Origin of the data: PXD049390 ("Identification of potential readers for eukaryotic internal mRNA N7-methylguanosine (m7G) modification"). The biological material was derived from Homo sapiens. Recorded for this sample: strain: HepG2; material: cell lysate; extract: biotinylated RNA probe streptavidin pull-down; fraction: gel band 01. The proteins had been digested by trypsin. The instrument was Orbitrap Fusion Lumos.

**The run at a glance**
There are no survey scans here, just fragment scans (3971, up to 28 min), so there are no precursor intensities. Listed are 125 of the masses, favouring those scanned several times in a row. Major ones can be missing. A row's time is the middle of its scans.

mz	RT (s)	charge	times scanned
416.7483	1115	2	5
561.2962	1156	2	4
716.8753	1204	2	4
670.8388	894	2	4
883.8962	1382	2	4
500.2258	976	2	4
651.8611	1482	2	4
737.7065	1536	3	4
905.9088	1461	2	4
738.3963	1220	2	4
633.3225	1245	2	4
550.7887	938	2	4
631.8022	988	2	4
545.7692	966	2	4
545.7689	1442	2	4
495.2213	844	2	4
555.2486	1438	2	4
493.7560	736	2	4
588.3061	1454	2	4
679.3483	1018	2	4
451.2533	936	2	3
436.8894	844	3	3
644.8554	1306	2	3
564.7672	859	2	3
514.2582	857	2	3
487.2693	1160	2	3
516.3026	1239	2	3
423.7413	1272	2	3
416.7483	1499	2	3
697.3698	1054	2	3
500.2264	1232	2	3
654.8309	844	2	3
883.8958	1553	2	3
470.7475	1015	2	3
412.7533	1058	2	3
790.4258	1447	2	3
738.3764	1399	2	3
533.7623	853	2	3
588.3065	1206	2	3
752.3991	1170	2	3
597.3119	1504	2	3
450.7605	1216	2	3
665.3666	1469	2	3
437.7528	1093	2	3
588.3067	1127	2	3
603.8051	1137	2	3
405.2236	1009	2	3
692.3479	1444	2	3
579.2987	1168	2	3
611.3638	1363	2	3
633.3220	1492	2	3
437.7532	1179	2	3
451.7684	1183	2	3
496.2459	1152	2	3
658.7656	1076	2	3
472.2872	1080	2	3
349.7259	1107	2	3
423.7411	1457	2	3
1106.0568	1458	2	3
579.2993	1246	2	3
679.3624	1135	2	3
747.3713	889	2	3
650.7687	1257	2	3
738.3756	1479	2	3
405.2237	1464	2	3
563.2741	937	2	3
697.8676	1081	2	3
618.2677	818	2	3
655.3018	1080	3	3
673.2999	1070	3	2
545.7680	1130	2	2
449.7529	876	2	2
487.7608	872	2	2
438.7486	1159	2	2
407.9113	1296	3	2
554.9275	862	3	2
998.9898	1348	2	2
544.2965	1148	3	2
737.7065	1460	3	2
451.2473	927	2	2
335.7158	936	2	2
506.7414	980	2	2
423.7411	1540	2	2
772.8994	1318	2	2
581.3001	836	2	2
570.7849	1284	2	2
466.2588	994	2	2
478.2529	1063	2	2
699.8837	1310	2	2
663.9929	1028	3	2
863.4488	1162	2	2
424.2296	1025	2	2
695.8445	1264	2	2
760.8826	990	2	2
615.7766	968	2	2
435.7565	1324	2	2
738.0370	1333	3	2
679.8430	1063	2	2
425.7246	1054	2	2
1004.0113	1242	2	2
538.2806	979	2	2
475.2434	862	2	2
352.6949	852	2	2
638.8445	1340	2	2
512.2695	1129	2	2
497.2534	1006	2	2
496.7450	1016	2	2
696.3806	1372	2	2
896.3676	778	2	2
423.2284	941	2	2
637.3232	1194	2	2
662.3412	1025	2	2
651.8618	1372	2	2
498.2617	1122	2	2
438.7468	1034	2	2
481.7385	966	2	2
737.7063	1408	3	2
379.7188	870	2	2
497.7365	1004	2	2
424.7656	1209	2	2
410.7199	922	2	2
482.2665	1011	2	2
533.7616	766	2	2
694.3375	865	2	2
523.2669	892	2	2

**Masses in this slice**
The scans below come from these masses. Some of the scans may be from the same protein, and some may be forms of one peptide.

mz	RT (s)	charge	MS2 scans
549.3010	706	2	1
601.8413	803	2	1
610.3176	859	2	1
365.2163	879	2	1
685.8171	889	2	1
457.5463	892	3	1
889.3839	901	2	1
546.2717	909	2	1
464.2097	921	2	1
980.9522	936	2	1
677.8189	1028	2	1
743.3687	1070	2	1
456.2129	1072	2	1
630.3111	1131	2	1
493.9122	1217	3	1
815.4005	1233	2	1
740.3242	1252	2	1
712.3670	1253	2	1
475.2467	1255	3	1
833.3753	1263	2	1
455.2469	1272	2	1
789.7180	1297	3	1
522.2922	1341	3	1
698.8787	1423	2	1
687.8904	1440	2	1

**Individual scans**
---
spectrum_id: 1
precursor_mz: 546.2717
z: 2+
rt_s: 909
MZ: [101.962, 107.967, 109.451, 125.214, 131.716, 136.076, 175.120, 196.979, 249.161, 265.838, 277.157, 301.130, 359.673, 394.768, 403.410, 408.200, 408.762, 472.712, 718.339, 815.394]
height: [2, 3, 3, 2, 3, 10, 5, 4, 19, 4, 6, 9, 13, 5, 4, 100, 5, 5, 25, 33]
Identified fragments: 136.076 = imm(Y), 175.120 = y1, 249.161 = a2, 277.157 = b2, 359.673 = y6²⁺, 408.200 = y7²⁺, 718.339 = y6, 815.394 = y7
Top hit: LYPPEDTTR (confidence 90%)

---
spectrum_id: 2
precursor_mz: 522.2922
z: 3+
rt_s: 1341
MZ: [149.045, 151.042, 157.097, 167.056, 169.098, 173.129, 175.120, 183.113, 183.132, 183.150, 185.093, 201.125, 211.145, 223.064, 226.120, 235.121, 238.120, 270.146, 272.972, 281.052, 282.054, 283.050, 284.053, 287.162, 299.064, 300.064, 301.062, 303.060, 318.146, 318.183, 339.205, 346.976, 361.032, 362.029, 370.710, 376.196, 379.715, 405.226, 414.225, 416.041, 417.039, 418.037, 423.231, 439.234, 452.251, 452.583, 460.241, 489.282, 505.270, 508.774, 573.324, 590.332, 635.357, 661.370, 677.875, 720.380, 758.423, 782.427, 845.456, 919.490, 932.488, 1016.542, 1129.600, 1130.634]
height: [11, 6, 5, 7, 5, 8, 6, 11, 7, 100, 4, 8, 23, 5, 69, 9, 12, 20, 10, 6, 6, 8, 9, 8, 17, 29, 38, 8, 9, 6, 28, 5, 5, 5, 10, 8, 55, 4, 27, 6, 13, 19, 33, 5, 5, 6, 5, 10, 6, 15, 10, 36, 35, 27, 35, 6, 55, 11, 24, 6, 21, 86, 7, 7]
Identified fragments: 175.120 = y1, 183.150 = a2, 211.145 = b2, 318.183 = y5²⁺, 339.205 = internal IPQ, 439.234 = y3, 452.251 = y11³⁺, 452.583 = y11³⁺ 13C, 460.241 = y7²⁺, 508.774 = y8²⁺, 573.324 = internal PQIPH, 635.357 = y5, 677.875 = y11²⁺, 782.427 = y6, 919.490 = y7, 1016.542 = y8
Top hit: PIPQIPHFPVYTR (confidence 99%)

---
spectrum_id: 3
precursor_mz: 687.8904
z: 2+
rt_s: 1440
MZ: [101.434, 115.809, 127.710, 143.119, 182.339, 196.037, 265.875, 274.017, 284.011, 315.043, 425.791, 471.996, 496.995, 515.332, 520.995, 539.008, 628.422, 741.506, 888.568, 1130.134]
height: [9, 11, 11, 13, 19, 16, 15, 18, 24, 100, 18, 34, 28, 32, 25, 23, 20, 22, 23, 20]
Identified fragments: 143.119 = a2, 515.332 = y5, 628.422 = y6, 741.506 = y7, 888.568 = y8
Top hit: VANDSFLIGGLLR (confidence 90%)

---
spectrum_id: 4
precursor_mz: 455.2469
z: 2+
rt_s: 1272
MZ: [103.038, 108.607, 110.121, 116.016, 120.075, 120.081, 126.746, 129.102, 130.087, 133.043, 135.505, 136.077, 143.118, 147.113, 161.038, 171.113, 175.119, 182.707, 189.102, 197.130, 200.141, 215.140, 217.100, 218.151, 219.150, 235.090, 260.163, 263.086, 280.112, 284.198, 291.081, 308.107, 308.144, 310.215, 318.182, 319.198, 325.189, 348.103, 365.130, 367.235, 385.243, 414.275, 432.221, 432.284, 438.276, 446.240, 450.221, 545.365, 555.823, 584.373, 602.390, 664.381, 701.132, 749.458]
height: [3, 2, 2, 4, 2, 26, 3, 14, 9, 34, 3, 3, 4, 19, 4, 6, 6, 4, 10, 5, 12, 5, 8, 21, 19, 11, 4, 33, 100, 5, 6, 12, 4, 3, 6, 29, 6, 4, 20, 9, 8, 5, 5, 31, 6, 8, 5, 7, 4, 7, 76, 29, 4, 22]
Identified fragments: 120.081 = imm(F), 129.102 = y1-H2O, 130.087 = y1-NH3, 133.043 = a1, 143.118 = internal GI-CO, 147.113 = y1, 171.113 = internal GI, 197.130 = internal LT-H2O, 200.141 = y2-H2O, 215.140 = internal LT, 218.151 = y2, 280.112 = a2, 284.198 = internal GIL, 308.107 = b2, 318.182 = internal FGI, 319.198 = y3, 365.130 = b3, 385.243 = internal GILT, 414.275 = y4-H2O, 432.284 = y4, 446.240 = precursor-H2O²⁺, 545.365 = y5, 584.373 = y6-H2O, 602.390 = y6, 749.458 = y7
Top hit: C(+57.02)FGILTAK (confidence 99%)

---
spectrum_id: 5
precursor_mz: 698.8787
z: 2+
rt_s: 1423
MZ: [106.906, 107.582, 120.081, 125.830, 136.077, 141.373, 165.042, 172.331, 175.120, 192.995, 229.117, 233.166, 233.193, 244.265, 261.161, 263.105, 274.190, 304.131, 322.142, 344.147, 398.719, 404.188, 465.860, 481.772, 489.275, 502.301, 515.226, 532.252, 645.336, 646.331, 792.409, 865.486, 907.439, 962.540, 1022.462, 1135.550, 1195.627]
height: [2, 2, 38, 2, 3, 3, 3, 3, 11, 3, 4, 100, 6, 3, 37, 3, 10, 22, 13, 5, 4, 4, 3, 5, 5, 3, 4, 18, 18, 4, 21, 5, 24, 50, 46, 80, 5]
Identified fragments: 120.081 = imm(F), 136.077 = imm(Y), 175.120 = y1, 274.190 = y2, 304.131 = b3-H2O, 322.142 = b3, 481.772 = y8²⁺, 502.301 = y4, 865.486 = y7, 962.540 = y8
Top hit: SSFLPSYIIDVR (confidence 99%)

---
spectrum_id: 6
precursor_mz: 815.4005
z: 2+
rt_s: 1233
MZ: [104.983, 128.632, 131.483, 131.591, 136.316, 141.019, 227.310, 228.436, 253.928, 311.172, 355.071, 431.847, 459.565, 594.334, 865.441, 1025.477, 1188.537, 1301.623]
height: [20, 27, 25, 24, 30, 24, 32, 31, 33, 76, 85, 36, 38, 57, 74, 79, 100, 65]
Identified fragments: 311.172 = b3-H2O, 594.334 = y5, 865.441 = y8, 1025.477 = y9, 1188.537 = y10, 1301.623 = y11
Top hit: VTQLYC(+57.02)DGVGVQYK (confidence 90%)

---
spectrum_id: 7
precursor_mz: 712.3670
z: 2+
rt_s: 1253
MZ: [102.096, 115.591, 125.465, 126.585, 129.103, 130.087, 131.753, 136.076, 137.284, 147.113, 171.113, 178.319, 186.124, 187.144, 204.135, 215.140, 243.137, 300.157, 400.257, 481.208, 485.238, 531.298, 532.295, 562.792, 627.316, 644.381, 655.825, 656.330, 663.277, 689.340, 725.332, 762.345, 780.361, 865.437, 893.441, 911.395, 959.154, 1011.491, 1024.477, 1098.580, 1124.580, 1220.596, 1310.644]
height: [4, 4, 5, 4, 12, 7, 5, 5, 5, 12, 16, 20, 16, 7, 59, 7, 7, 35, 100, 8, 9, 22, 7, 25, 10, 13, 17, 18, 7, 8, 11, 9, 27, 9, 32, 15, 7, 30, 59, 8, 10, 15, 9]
Identified fragments: 129.103 = y1-H2O, 130.087 = y1-NH3, 147.113 = y1, 171.113 = b2, 186.124 = y2-H2O, 204.135 = y2, 215.140 = internal EL-CO, 243.137 = internal EL, 300.157 = b3, 400.257 = y4, 481.208 = internal LDDH, 531.298 = y5, 562.792 = y10²⁺, 627.316 = y11²⁺, 644.381 = y6, 655.825 = y12²⁺, 656.330 = y12²⁺ 13C, 762.345 = b7-H2O, 780.361 = b7, 893.441 = b8, 1011.491 = y9, 1024.477 = b9, 1124.580 = y10, 1220.596 = b11, 1310.644 = y12
Top hit: IGELDDHLMPVGK (confidence 99%)

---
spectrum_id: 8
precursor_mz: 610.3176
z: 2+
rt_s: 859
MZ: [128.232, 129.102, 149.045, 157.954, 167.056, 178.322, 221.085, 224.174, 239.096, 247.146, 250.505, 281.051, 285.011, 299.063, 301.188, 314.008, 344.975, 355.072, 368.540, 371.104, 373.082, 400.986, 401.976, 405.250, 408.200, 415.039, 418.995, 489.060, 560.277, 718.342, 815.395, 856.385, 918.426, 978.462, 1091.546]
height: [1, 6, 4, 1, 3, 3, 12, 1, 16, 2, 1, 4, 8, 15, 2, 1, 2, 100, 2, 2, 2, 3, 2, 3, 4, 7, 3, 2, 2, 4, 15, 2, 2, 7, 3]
Relative to scan 1, the neutral mass is about 128.09 Da heavier. Recurring here: that scan's y6, y7 and y7²⁺. Shifted by that mass: that scan's b2 to 405.250 (b3 here).
Identified fragments: 224.174 = b2-H2O, 405.250 = b3, 408.200 = y7²⁺, 718.342 = y6, 815.395 = y7, 978.462 = y8, 1091.546 = y9
Top hit: KLYPPEDTTR (confidence 90%)

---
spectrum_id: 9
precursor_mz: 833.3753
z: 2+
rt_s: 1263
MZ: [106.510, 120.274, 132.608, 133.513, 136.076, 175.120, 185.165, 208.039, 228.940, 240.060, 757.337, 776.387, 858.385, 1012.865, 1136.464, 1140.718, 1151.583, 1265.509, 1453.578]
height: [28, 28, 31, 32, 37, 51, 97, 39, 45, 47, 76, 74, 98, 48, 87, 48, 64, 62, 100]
Identified fragments: 136.076 = imm(Y), 175.120 = y1, 185.165 = a2, 757.337 = y6, 858.385 = y7, 1136.464 = y9, 1265.509 = y10, 1453.578 = y12
Top hit: VLSTEDYTTC(+57.02)FSSR (confidence 90%)

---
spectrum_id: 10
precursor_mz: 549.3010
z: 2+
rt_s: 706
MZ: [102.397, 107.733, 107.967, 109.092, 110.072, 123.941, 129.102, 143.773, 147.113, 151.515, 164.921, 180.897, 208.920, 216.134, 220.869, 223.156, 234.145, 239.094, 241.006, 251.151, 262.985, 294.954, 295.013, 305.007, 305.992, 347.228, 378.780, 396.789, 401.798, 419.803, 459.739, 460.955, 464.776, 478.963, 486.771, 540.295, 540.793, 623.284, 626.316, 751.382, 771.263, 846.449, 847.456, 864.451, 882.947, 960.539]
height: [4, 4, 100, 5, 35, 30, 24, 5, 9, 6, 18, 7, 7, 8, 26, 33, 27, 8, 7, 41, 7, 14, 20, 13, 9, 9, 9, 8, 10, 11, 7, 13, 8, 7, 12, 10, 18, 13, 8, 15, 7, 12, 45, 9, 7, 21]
Identified fragments: 110.072 = imm(H), 129.102 = y1-H2O, 147.113 = y1, 216.134 = y2-H2O, 223.156 = a2, 234.145 = y2, 251.151 = b2, 347.228 = y3, 540.295 = precursor-H2O²⁺, 540.793 = precursor-NH3²⁺, 623.284 = b5, 751.382 = b6, 846.449 = b7-H2O, 847.456 = y7, 864.451 = b7, 960.539 = y8
Top hit: HLEENKISK (confidence 99%)

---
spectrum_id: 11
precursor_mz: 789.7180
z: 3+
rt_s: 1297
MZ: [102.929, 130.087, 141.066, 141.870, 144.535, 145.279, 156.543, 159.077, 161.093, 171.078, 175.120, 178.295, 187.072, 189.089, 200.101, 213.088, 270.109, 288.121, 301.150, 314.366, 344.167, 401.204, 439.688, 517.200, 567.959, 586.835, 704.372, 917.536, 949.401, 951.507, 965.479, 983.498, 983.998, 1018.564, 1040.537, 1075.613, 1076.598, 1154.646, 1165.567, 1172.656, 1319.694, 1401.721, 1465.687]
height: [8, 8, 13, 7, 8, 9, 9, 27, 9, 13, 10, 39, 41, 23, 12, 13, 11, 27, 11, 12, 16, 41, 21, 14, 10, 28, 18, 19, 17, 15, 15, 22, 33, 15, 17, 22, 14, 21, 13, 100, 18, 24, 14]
Identified fragments: 130.087 = y1-NH3, 161.093 = a2, 171.078 = b2-H2O, 189.089 = b2, 344.167 = internal PVM(+15.99), 517.200 = b6-H2O, 586.835 = y11²⁺, 917.536 = y8, 949.401 = b10, 951.507 = y18-H2O²⁺, 1075.613 = y10, 1154.646 = y11-H2O, 1172.656 = y11, 1319.694 = y12, 1401.721 = y13-NH3
Top hit: STSDGSPVM(+15.99)AVM(+15.99)PGTTDTIQVLK (confidence 90%)

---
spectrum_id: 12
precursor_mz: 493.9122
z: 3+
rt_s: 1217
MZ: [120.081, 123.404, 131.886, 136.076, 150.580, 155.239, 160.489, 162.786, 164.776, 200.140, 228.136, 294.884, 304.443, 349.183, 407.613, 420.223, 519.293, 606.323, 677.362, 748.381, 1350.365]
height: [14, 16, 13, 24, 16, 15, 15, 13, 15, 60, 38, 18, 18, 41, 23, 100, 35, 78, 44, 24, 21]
Identified fragments: 200.140 = a2, 228.136 = b2, 349.183 = y3, 420.223 = y4, 519.293 = y5, 606.323 = y6, 677.362 = y7
Top hit: NLSVSC(+57.02)AAASVASSR (confidence 99%)

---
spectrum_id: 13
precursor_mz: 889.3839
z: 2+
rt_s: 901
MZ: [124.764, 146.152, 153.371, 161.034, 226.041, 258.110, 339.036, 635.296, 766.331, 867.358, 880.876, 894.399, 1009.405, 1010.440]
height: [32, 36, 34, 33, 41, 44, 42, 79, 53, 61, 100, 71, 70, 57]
Identified fragments: 258.110 = b3-H2O, 635.296 = y5, 766.331 = y6, 867.358 = b8-NH3, 880.876 = precursor-NH3²⁺, 894.399 = y7, 1009.405 = y8
Top hit: TSSLENHDQMSVNC(+57.02)R (confidence 90%)

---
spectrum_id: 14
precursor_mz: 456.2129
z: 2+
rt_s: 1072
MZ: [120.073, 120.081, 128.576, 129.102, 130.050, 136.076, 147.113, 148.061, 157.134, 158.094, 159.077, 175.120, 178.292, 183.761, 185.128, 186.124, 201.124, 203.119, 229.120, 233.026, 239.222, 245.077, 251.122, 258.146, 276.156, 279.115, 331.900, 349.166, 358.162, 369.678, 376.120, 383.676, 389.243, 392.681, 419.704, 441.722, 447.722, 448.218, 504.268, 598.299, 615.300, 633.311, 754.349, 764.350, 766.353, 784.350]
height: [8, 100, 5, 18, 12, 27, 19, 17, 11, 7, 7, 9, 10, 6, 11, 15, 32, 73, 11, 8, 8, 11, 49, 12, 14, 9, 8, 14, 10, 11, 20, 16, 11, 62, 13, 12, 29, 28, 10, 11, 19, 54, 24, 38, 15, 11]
Identified fragments: 120.081 = imm(F), 129.102 = y1-H2O, 147.113 = y1, 251.122 = a2, 258.146 = y2-H2O, 276.156 = y2, 279.115 = b2, 358.162 = internal EDI, 376.120 = internal MED, 389.243 = y3, 504.268 = y4, 615.300 = y5-H2O, 633.311 = y5, 764.350 = y6
Top hit: FMEDIEK (confidence 99%)

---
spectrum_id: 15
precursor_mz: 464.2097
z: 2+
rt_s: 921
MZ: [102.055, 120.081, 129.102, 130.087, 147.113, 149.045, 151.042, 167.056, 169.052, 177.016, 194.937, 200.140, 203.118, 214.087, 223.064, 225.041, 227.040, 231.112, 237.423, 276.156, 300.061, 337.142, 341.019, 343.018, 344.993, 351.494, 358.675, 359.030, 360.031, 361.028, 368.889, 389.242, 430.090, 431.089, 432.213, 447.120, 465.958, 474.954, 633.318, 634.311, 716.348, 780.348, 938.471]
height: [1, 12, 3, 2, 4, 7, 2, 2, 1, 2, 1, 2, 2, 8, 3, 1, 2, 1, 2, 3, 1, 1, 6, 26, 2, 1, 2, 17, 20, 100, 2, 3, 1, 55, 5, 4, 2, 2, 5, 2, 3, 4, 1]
Relative to scan 14, this peptide measures about 15.99 Da heavier. The peaks in common include that scan's y1, y2, y3 and y5. Shifted by that mass: that scan's y6 to 780.348.
Identified fragments: 102.055 = imm(E), 120.081 = imm(F), 129.102 = y1-H2O, 130.087 = y1-NH3, 147.113 = y1, 231.112 = b2-CH4SO, 276.156 = y2, 389.242 = y3, 432.213 = precursor-CH4SO²⁺, 633.318 = y5, 716.348 = y6-CH4SO, 780.348 = y6
Top hit: FM(+15.99)EDIEK (confidence 90%)

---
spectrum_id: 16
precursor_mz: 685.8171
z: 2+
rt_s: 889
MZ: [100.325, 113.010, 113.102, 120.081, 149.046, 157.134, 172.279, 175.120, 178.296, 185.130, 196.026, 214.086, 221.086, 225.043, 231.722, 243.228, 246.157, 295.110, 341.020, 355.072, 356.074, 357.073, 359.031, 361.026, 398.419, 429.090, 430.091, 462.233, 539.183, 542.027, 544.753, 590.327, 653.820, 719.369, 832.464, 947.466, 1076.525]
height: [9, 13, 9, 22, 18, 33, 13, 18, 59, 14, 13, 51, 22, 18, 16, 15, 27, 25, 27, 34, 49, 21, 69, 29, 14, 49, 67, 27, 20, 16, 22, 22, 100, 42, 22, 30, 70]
Compared with scan 15, this peptide measures about 443.21 Da heavier. Shifted by that mass: that scan's y1 to 590.327 (y5 here), y2 to 719.369 (y6 here), y3 to 832.464 (y7 here), y5 to 1076.525 (y9 here).
Identified fragments: 120.081 = imm(F), 175.120 = y1, 246.157 = y2, 295.110 = b2, 462.233 = y4, 539.183 = b4, 590.327 = y5, 653.820 = precursor-CH4SO²⁺, 719.369 = y6, 832.464 = y7, 1076.525 = y9
Top hit: FM(+15.99)EDIEKSEAR (confidence 99%)

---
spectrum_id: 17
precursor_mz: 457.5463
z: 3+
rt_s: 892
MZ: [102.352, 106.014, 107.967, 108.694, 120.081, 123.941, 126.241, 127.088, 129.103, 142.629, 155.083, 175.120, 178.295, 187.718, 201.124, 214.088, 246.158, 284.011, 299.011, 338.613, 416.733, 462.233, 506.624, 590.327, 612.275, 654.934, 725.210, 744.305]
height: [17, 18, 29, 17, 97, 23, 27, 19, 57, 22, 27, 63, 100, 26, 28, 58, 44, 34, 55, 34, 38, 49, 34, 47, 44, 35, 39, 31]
Same neutral mass as scan 16, in a different charge state and at about the same time. Shared peaks include that scan's y1, y2, y4 and y5.
Identified fragments: 120.081 = imm(F), 175.120 = y1, 246.158 = y2, 416.733 = y7²⁺, 462.233 = y4, 590.327 = y5
Top hit: FM(+15.99)EDIEKSEAR (confidence 99%)

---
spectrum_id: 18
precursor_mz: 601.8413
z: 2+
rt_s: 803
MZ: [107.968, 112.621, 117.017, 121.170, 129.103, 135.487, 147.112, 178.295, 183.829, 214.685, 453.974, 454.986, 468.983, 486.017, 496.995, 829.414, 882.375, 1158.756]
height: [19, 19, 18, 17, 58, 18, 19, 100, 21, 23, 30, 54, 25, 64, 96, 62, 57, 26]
Identified fragments: none made
Top hit: no reliable match

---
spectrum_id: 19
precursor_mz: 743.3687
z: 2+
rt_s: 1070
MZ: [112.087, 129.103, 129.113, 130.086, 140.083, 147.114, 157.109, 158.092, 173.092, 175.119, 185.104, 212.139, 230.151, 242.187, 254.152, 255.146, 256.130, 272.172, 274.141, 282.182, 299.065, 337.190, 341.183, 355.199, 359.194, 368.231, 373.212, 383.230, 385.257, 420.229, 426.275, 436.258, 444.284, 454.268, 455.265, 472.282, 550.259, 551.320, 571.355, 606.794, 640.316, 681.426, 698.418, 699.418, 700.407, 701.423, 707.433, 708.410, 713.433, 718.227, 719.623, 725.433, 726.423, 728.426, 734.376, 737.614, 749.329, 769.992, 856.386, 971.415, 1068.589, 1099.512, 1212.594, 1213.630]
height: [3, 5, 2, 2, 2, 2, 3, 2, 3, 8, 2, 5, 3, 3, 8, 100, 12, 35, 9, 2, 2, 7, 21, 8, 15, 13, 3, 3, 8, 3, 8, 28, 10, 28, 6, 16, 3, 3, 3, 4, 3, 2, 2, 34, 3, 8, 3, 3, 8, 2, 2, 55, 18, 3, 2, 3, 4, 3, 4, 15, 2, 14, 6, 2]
Identified fragments: 129.103 = y1-H2O, 130.086 = y1-NH3, 147.114 = y1, 242.187 = y2-H2O, 256.130 = b3-H2O, 274.141 = b3, 359.194 = b7²⁺, 420.229 = y3, 550.259 = y9²⁺, 606.794 = y10²⁺, 640.316 = y5, 856.386 = y7, 971.415 = y8, 1099.512 = y9, 1212.594 = y10
Top hit: SSVLKDSEYGC(+57.02)LK (confidence 99%)

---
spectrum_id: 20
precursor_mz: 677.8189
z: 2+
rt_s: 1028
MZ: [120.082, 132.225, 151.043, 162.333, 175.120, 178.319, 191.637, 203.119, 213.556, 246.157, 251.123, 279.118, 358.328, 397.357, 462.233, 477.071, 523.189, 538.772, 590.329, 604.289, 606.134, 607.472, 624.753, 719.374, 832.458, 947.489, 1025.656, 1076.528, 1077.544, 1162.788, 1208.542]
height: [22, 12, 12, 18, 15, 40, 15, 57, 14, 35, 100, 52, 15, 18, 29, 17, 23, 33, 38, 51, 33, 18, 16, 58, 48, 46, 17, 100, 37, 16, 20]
Relative to scan 17, this peptide measures about 15.99 Da lighter. The peaks in common include scan 17's y1, y2, y4 and y5.
Identified fragments: 120.082 = imm(F), 175.120 = y1, 246.157 = y2, 251.123 = a2, 279.118 = b2, 462.233 = y4, 523.189 = b4, 538.772 = y9²⁺, 590.329 = y5, 604.289 = y10²⁺, 719.374 = y6, 832.458 = y7, 947.489 = y8, 1076.528 = y9
Top hit: FMEDIEKSEAR (confidence 99%)

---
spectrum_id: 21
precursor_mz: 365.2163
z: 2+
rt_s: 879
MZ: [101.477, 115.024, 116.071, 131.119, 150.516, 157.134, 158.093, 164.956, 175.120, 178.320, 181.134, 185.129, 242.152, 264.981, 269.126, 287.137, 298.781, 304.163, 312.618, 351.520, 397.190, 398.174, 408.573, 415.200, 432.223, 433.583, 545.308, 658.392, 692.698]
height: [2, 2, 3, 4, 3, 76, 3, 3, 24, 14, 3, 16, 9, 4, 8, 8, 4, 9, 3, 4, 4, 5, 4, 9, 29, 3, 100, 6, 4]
Identified fragments: 157.134 = a2, 158.093 = y1-NH3, 175.120 = y1, 185.129 = b2, 242.152 = internal AAV, 287.137 = y2-NH3, 304.163 = y2, 545.308 = y5, 658.392 = y6
Top hit: ALAAVER (confidence 60%)

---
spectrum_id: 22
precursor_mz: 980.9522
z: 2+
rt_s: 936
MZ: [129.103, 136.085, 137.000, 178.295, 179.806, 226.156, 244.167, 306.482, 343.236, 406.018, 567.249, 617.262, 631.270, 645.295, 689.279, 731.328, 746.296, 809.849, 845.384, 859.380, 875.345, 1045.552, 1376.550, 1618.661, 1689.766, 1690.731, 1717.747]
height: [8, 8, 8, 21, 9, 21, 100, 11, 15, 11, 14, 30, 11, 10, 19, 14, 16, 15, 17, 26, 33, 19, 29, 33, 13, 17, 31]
Identified fragments: 129.103 = y1-H2O, 226.156 = y2-H2O, 244.167 = y2, 343.236 = y3, 617.262 = b5, 631.270 = b10²⁺, 746.296 = b6, 809.849 = b13²⁺, 859.380 = b14²⁺, 875.345 = b7, 1376.550 = b11, 1618.661 = b13, 1717.747 = b14
Top hit: RSEEDEEKEEDIEVPK (confidence 85%); else RESEDEEKEEDIEVPK (confidence 5%)
These differ by one swap of neighbours.

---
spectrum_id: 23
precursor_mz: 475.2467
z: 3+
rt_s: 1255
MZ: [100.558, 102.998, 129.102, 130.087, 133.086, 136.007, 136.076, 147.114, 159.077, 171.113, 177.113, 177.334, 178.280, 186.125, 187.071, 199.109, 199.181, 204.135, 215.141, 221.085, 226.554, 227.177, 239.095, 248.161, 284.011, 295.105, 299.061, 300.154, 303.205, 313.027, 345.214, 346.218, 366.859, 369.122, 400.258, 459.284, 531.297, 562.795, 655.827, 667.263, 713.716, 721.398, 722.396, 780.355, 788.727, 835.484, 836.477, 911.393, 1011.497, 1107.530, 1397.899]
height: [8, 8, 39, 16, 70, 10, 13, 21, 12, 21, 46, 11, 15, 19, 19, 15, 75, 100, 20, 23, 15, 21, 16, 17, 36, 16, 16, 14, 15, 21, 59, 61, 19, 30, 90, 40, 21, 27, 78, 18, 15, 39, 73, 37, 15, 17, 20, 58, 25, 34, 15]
The same neutral mass as scan 7, at another charge and at about the same time. The peaks in common include that scan's b7, y1, y2, y4, y5, y9, y10²⁺ and y12²⁺.
Identified fragments: 129.102 = y1-H2O, 130.087 = y1-NH3, 147.114 = y1, 171.113 = b2, 186.125 = y2-H2O, 204.135 = y2, 300.154 = b3, 303.205 = y3, 400.258 = y4, 531.297 = y5, 562.795 = y10²⁺, 655.827 = y12²⁺, 780.355 = b7, 1011.497 = y9
Top hit: IGELDDHLMPVGK (confidence 99%)

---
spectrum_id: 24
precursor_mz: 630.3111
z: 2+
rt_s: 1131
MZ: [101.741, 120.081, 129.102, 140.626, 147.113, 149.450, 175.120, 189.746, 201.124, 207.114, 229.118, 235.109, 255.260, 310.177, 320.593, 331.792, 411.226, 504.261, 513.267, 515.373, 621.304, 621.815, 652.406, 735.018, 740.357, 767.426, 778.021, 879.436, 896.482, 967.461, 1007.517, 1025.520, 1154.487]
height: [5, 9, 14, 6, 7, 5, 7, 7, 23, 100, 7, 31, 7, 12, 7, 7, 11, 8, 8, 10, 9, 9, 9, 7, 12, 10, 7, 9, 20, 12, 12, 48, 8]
Identified fragments: 120.081 = imm(F), 129.102 = y1-H2O, 147.113 = y1, 201.124 = internal DL-CO, 207.114 = a2, 229.118 = internal DL, 235.109 = b2, 310.177 = y2, 411.226 = y3, 504.261 = y8-H2O²⁺, 513.267 = y8²⁺, 621.304 = precursor-H2O²⁺, 652.406 = y5, 767.426 = y6, 896.482 = y7, 1007.517 = y8-H2O, 1025.520 = y8
Top hit: SFEEDLKTYK (confidence 99%)

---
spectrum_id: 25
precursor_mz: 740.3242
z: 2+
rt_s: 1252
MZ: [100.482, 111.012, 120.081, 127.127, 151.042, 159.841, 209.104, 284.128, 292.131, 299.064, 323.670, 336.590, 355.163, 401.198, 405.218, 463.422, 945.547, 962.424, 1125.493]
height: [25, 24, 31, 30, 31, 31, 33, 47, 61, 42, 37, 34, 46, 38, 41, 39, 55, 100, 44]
Identified fragments: 284.128 = b3, 355.163 = b4, 962.424 = y8, 1125.493 = y9
Top hit: DPAAYPDMESDIR (confidence 90%)

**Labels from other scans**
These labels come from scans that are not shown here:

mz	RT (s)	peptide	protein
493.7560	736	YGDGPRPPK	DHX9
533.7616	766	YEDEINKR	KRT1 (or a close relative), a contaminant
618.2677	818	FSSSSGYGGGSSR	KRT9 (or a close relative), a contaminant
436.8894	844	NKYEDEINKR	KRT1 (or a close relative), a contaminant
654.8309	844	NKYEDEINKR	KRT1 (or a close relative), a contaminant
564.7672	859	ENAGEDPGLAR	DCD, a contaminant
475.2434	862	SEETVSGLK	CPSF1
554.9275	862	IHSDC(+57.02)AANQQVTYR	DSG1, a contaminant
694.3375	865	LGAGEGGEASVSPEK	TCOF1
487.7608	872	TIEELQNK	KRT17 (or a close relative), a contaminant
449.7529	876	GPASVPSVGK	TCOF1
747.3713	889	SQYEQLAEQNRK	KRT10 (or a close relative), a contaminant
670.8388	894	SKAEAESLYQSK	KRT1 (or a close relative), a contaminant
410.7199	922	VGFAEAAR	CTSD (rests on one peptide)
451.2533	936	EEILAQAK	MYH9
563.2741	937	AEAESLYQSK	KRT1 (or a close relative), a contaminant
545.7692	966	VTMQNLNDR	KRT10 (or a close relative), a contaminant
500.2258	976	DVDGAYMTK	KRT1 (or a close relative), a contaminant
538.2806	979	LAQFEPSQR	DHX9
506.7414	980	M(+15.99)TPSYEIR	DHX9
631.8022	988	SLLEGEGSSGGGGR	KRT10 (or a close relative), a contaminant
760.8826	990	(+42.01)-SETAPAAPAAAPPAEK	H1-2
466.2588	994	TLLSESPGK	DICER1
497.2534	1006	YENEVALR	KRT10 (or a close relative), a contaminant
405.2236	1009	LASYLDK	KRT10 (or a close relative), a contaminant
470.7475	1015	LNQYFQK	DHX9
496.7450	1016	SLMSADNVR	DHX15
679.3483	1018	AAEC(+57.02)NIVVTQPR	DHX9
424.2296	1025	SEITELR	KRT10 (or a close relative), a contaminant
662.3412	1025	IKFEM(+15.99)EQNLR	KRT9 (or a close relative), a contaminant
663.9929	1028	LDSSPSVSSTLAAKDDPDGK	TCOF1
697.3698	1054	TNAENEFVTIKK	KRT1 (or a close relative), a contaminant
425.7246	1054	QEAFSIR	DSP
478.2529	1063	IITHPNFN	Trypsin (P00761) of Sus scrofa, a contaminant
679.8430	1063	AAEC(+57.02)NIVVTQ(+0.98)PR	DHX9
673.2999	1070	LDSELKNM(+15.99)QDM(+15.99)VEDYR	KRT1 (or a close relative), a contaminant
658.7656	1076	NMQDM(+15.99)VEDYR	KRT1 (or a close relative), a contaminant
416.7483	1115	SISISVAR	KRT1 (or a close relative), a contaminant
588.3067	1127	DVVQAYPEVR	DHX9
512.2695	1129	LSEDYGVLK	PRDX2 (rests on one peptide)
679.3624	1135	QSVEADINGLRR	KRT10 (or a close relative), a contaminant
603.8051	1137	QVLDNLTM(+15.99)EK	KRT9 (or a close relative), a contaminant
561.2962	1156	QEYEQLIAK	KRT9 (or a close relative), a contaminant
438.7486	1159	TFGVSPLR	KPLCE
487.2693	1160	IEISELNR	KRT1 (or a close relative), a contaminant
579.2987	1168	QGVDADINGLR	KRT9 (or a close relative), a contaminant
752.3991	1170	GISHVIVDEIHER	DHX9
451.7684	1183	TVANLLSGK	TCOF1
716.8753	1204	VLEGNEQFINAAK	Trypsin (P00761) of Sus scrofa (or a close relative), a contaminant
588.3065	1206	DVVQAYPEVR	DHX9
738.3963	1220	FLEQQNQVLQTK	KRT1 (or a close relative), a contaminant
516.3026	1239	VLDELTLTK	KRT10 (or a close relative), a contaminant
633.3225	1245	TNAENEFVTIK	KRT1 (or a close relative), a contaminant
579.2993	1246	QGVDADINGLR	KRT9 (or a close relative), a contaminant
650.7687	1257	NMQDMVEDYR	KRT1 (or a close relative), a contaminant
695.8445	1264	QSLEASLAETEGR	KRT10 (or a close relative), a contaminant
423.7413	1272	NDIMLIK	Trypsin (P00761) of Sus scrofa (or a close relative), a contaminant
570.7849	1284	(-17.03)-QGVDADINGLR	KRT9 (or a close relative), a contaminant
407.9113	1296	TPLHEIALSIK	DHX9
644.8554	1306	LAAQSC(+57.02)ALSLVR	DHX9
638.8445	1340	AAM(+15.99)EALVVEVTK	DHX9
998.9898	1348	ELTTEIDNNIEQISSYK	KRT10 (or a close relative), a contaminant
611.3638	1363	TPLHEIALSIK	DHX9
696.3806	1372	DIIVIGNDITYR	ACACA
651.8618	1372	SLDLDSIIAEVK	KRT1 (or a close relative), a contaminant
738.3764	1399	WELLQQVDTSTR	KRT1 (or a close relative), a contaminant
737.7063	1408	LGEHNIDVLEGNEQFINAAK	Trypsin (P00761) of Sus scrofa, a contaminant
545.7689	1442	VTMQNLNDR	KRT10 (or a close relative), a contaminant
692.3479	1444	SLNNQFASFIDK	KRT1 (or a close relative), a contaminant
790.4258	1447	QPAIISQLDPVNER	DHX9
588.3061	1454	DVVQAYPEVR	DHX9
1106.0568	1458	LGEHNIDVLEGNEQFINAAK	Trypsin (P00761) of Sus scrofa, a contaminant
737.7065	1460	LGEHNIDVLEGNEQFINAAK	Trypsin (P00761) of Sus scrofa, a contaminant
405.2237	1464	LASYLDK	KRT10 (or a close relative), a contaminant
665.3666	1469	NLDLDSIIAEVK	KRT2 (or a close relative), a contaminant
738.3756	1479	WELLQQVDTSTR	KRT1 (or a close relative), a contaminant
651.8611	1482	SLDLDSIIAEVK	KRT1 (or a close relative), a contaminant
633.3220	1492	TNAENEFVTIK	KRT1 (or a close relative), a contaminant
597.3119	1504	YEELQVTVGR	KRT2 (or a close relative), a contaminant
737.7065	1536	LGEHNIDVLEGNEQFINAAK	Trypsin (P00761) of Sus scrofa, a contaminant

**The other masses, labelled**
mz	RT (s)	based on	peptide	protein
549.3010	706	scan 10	HLEENKISK	TTC3
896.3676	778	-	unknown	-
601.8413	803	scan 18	unknown	-
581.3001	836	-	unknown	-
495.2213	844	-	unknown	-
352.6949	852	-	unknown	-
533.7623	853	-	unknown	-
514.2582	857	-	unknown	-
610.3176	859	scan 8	KLYPPEDTTR	DICER1
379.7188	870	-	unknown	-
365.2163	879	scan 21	ALAAVER (uncertain)	-
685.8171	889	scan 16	FM(+15.99)EDIEKSEAR	DICER1
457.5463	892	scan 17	FM(+15.99)EDIEKSEAR	DICER1
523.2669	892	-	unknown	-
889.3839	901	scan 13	TSSLENHDQMSVNC(+57.02)R	DICER1
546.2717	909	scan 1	LYPPEDTTR	DICER1
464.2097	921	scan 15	FM(+15.99)EDIEK	DICER1
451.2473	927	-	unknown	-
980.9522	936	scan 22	RSEEDEEKEEDIEVPK	DICER1
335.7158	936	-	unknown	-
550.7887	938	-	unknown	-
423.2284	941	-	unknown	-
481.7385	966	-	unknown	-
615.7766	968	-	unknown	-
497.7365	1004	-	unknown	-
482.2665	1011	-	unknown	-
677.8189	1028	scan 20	FMEDIEKSEAR	DICER1
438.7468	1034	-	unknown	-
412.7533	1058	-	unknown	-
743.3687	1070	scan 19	SSVLKDSEYGC(+57.02)LK	DICER1
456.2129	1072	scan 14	FMEDIEK	DICER1
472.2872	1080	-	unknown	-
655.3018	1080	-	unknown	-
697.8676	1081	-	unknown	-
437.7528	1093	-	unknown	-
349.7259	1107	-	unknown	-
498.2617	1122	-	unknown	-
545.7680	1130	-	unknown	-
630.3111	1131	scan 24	SFEEDLKTYK	DICER1
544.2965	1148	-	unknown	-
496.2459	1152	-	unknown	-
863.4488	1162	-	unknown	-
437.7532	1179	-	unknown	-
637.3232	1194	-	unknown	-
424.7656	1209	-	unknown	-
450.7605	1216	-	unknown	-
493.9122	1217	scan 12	NLSVSC(+57.02)AAASVASSR	DICER1
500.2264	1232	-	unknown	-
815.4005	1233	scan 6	VTQLYC(+57.02)DGVGVQYK	TTC3
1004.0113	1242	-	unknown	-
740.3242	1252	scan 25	DPAAYPDMESDIR	TTC3
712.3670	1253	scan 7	IGELDDHLMPVGK	DICER1
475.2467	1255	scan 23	IGELDDHLMPVGK	DICER1
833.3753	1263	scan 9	VLSTEDYTTC(+57.02)FSSR	TTC3
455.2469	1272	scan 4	C(+57.02)FGILTAK	DICER1
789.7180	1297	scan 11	STSDGSPVM(+15.99)AVM(+15.99)PGTTDTIQVLK	DICER1
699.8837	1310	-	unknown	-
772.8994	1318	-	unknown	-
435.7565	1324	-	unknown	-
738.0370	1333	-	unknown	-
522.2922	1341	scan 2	PIPQIPHFPVYTR	DICER1
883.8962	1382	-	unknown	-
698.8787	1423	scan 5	SSFLPSYIIDVR	CPSF1
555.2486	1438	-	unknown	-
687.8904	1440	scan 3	VANDSFLIGGLLR	TTC3
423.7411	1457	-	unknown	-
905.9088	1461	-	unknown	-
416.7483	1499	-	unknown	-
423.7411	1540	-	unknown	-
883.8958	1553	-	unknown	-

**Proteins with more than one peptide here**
- Scans 1, 2, 4, 7, 8, 11, 12, 13, 14, 15, 16, 17, 19, 20, 22, 23 and 24: 13 peptides of Endoribonuclease Dicer (DICER1, Q9UPY3). These scans cover residues 571-580, 705-717, 791-821, 896-906, 1140-1154, 1250-1272, 1616-1643 and 1791-1806 of its 1922 residues.
- Scans 3, 6, 9, 10 and 25: 5 peptides of E3 ubiquitin-protein ligase TTC3 (TTC3, P53804). These scans cover residues 40-53, 141-153, 850-863, 1534-1542 and 1676-1688 of its 2025 residues.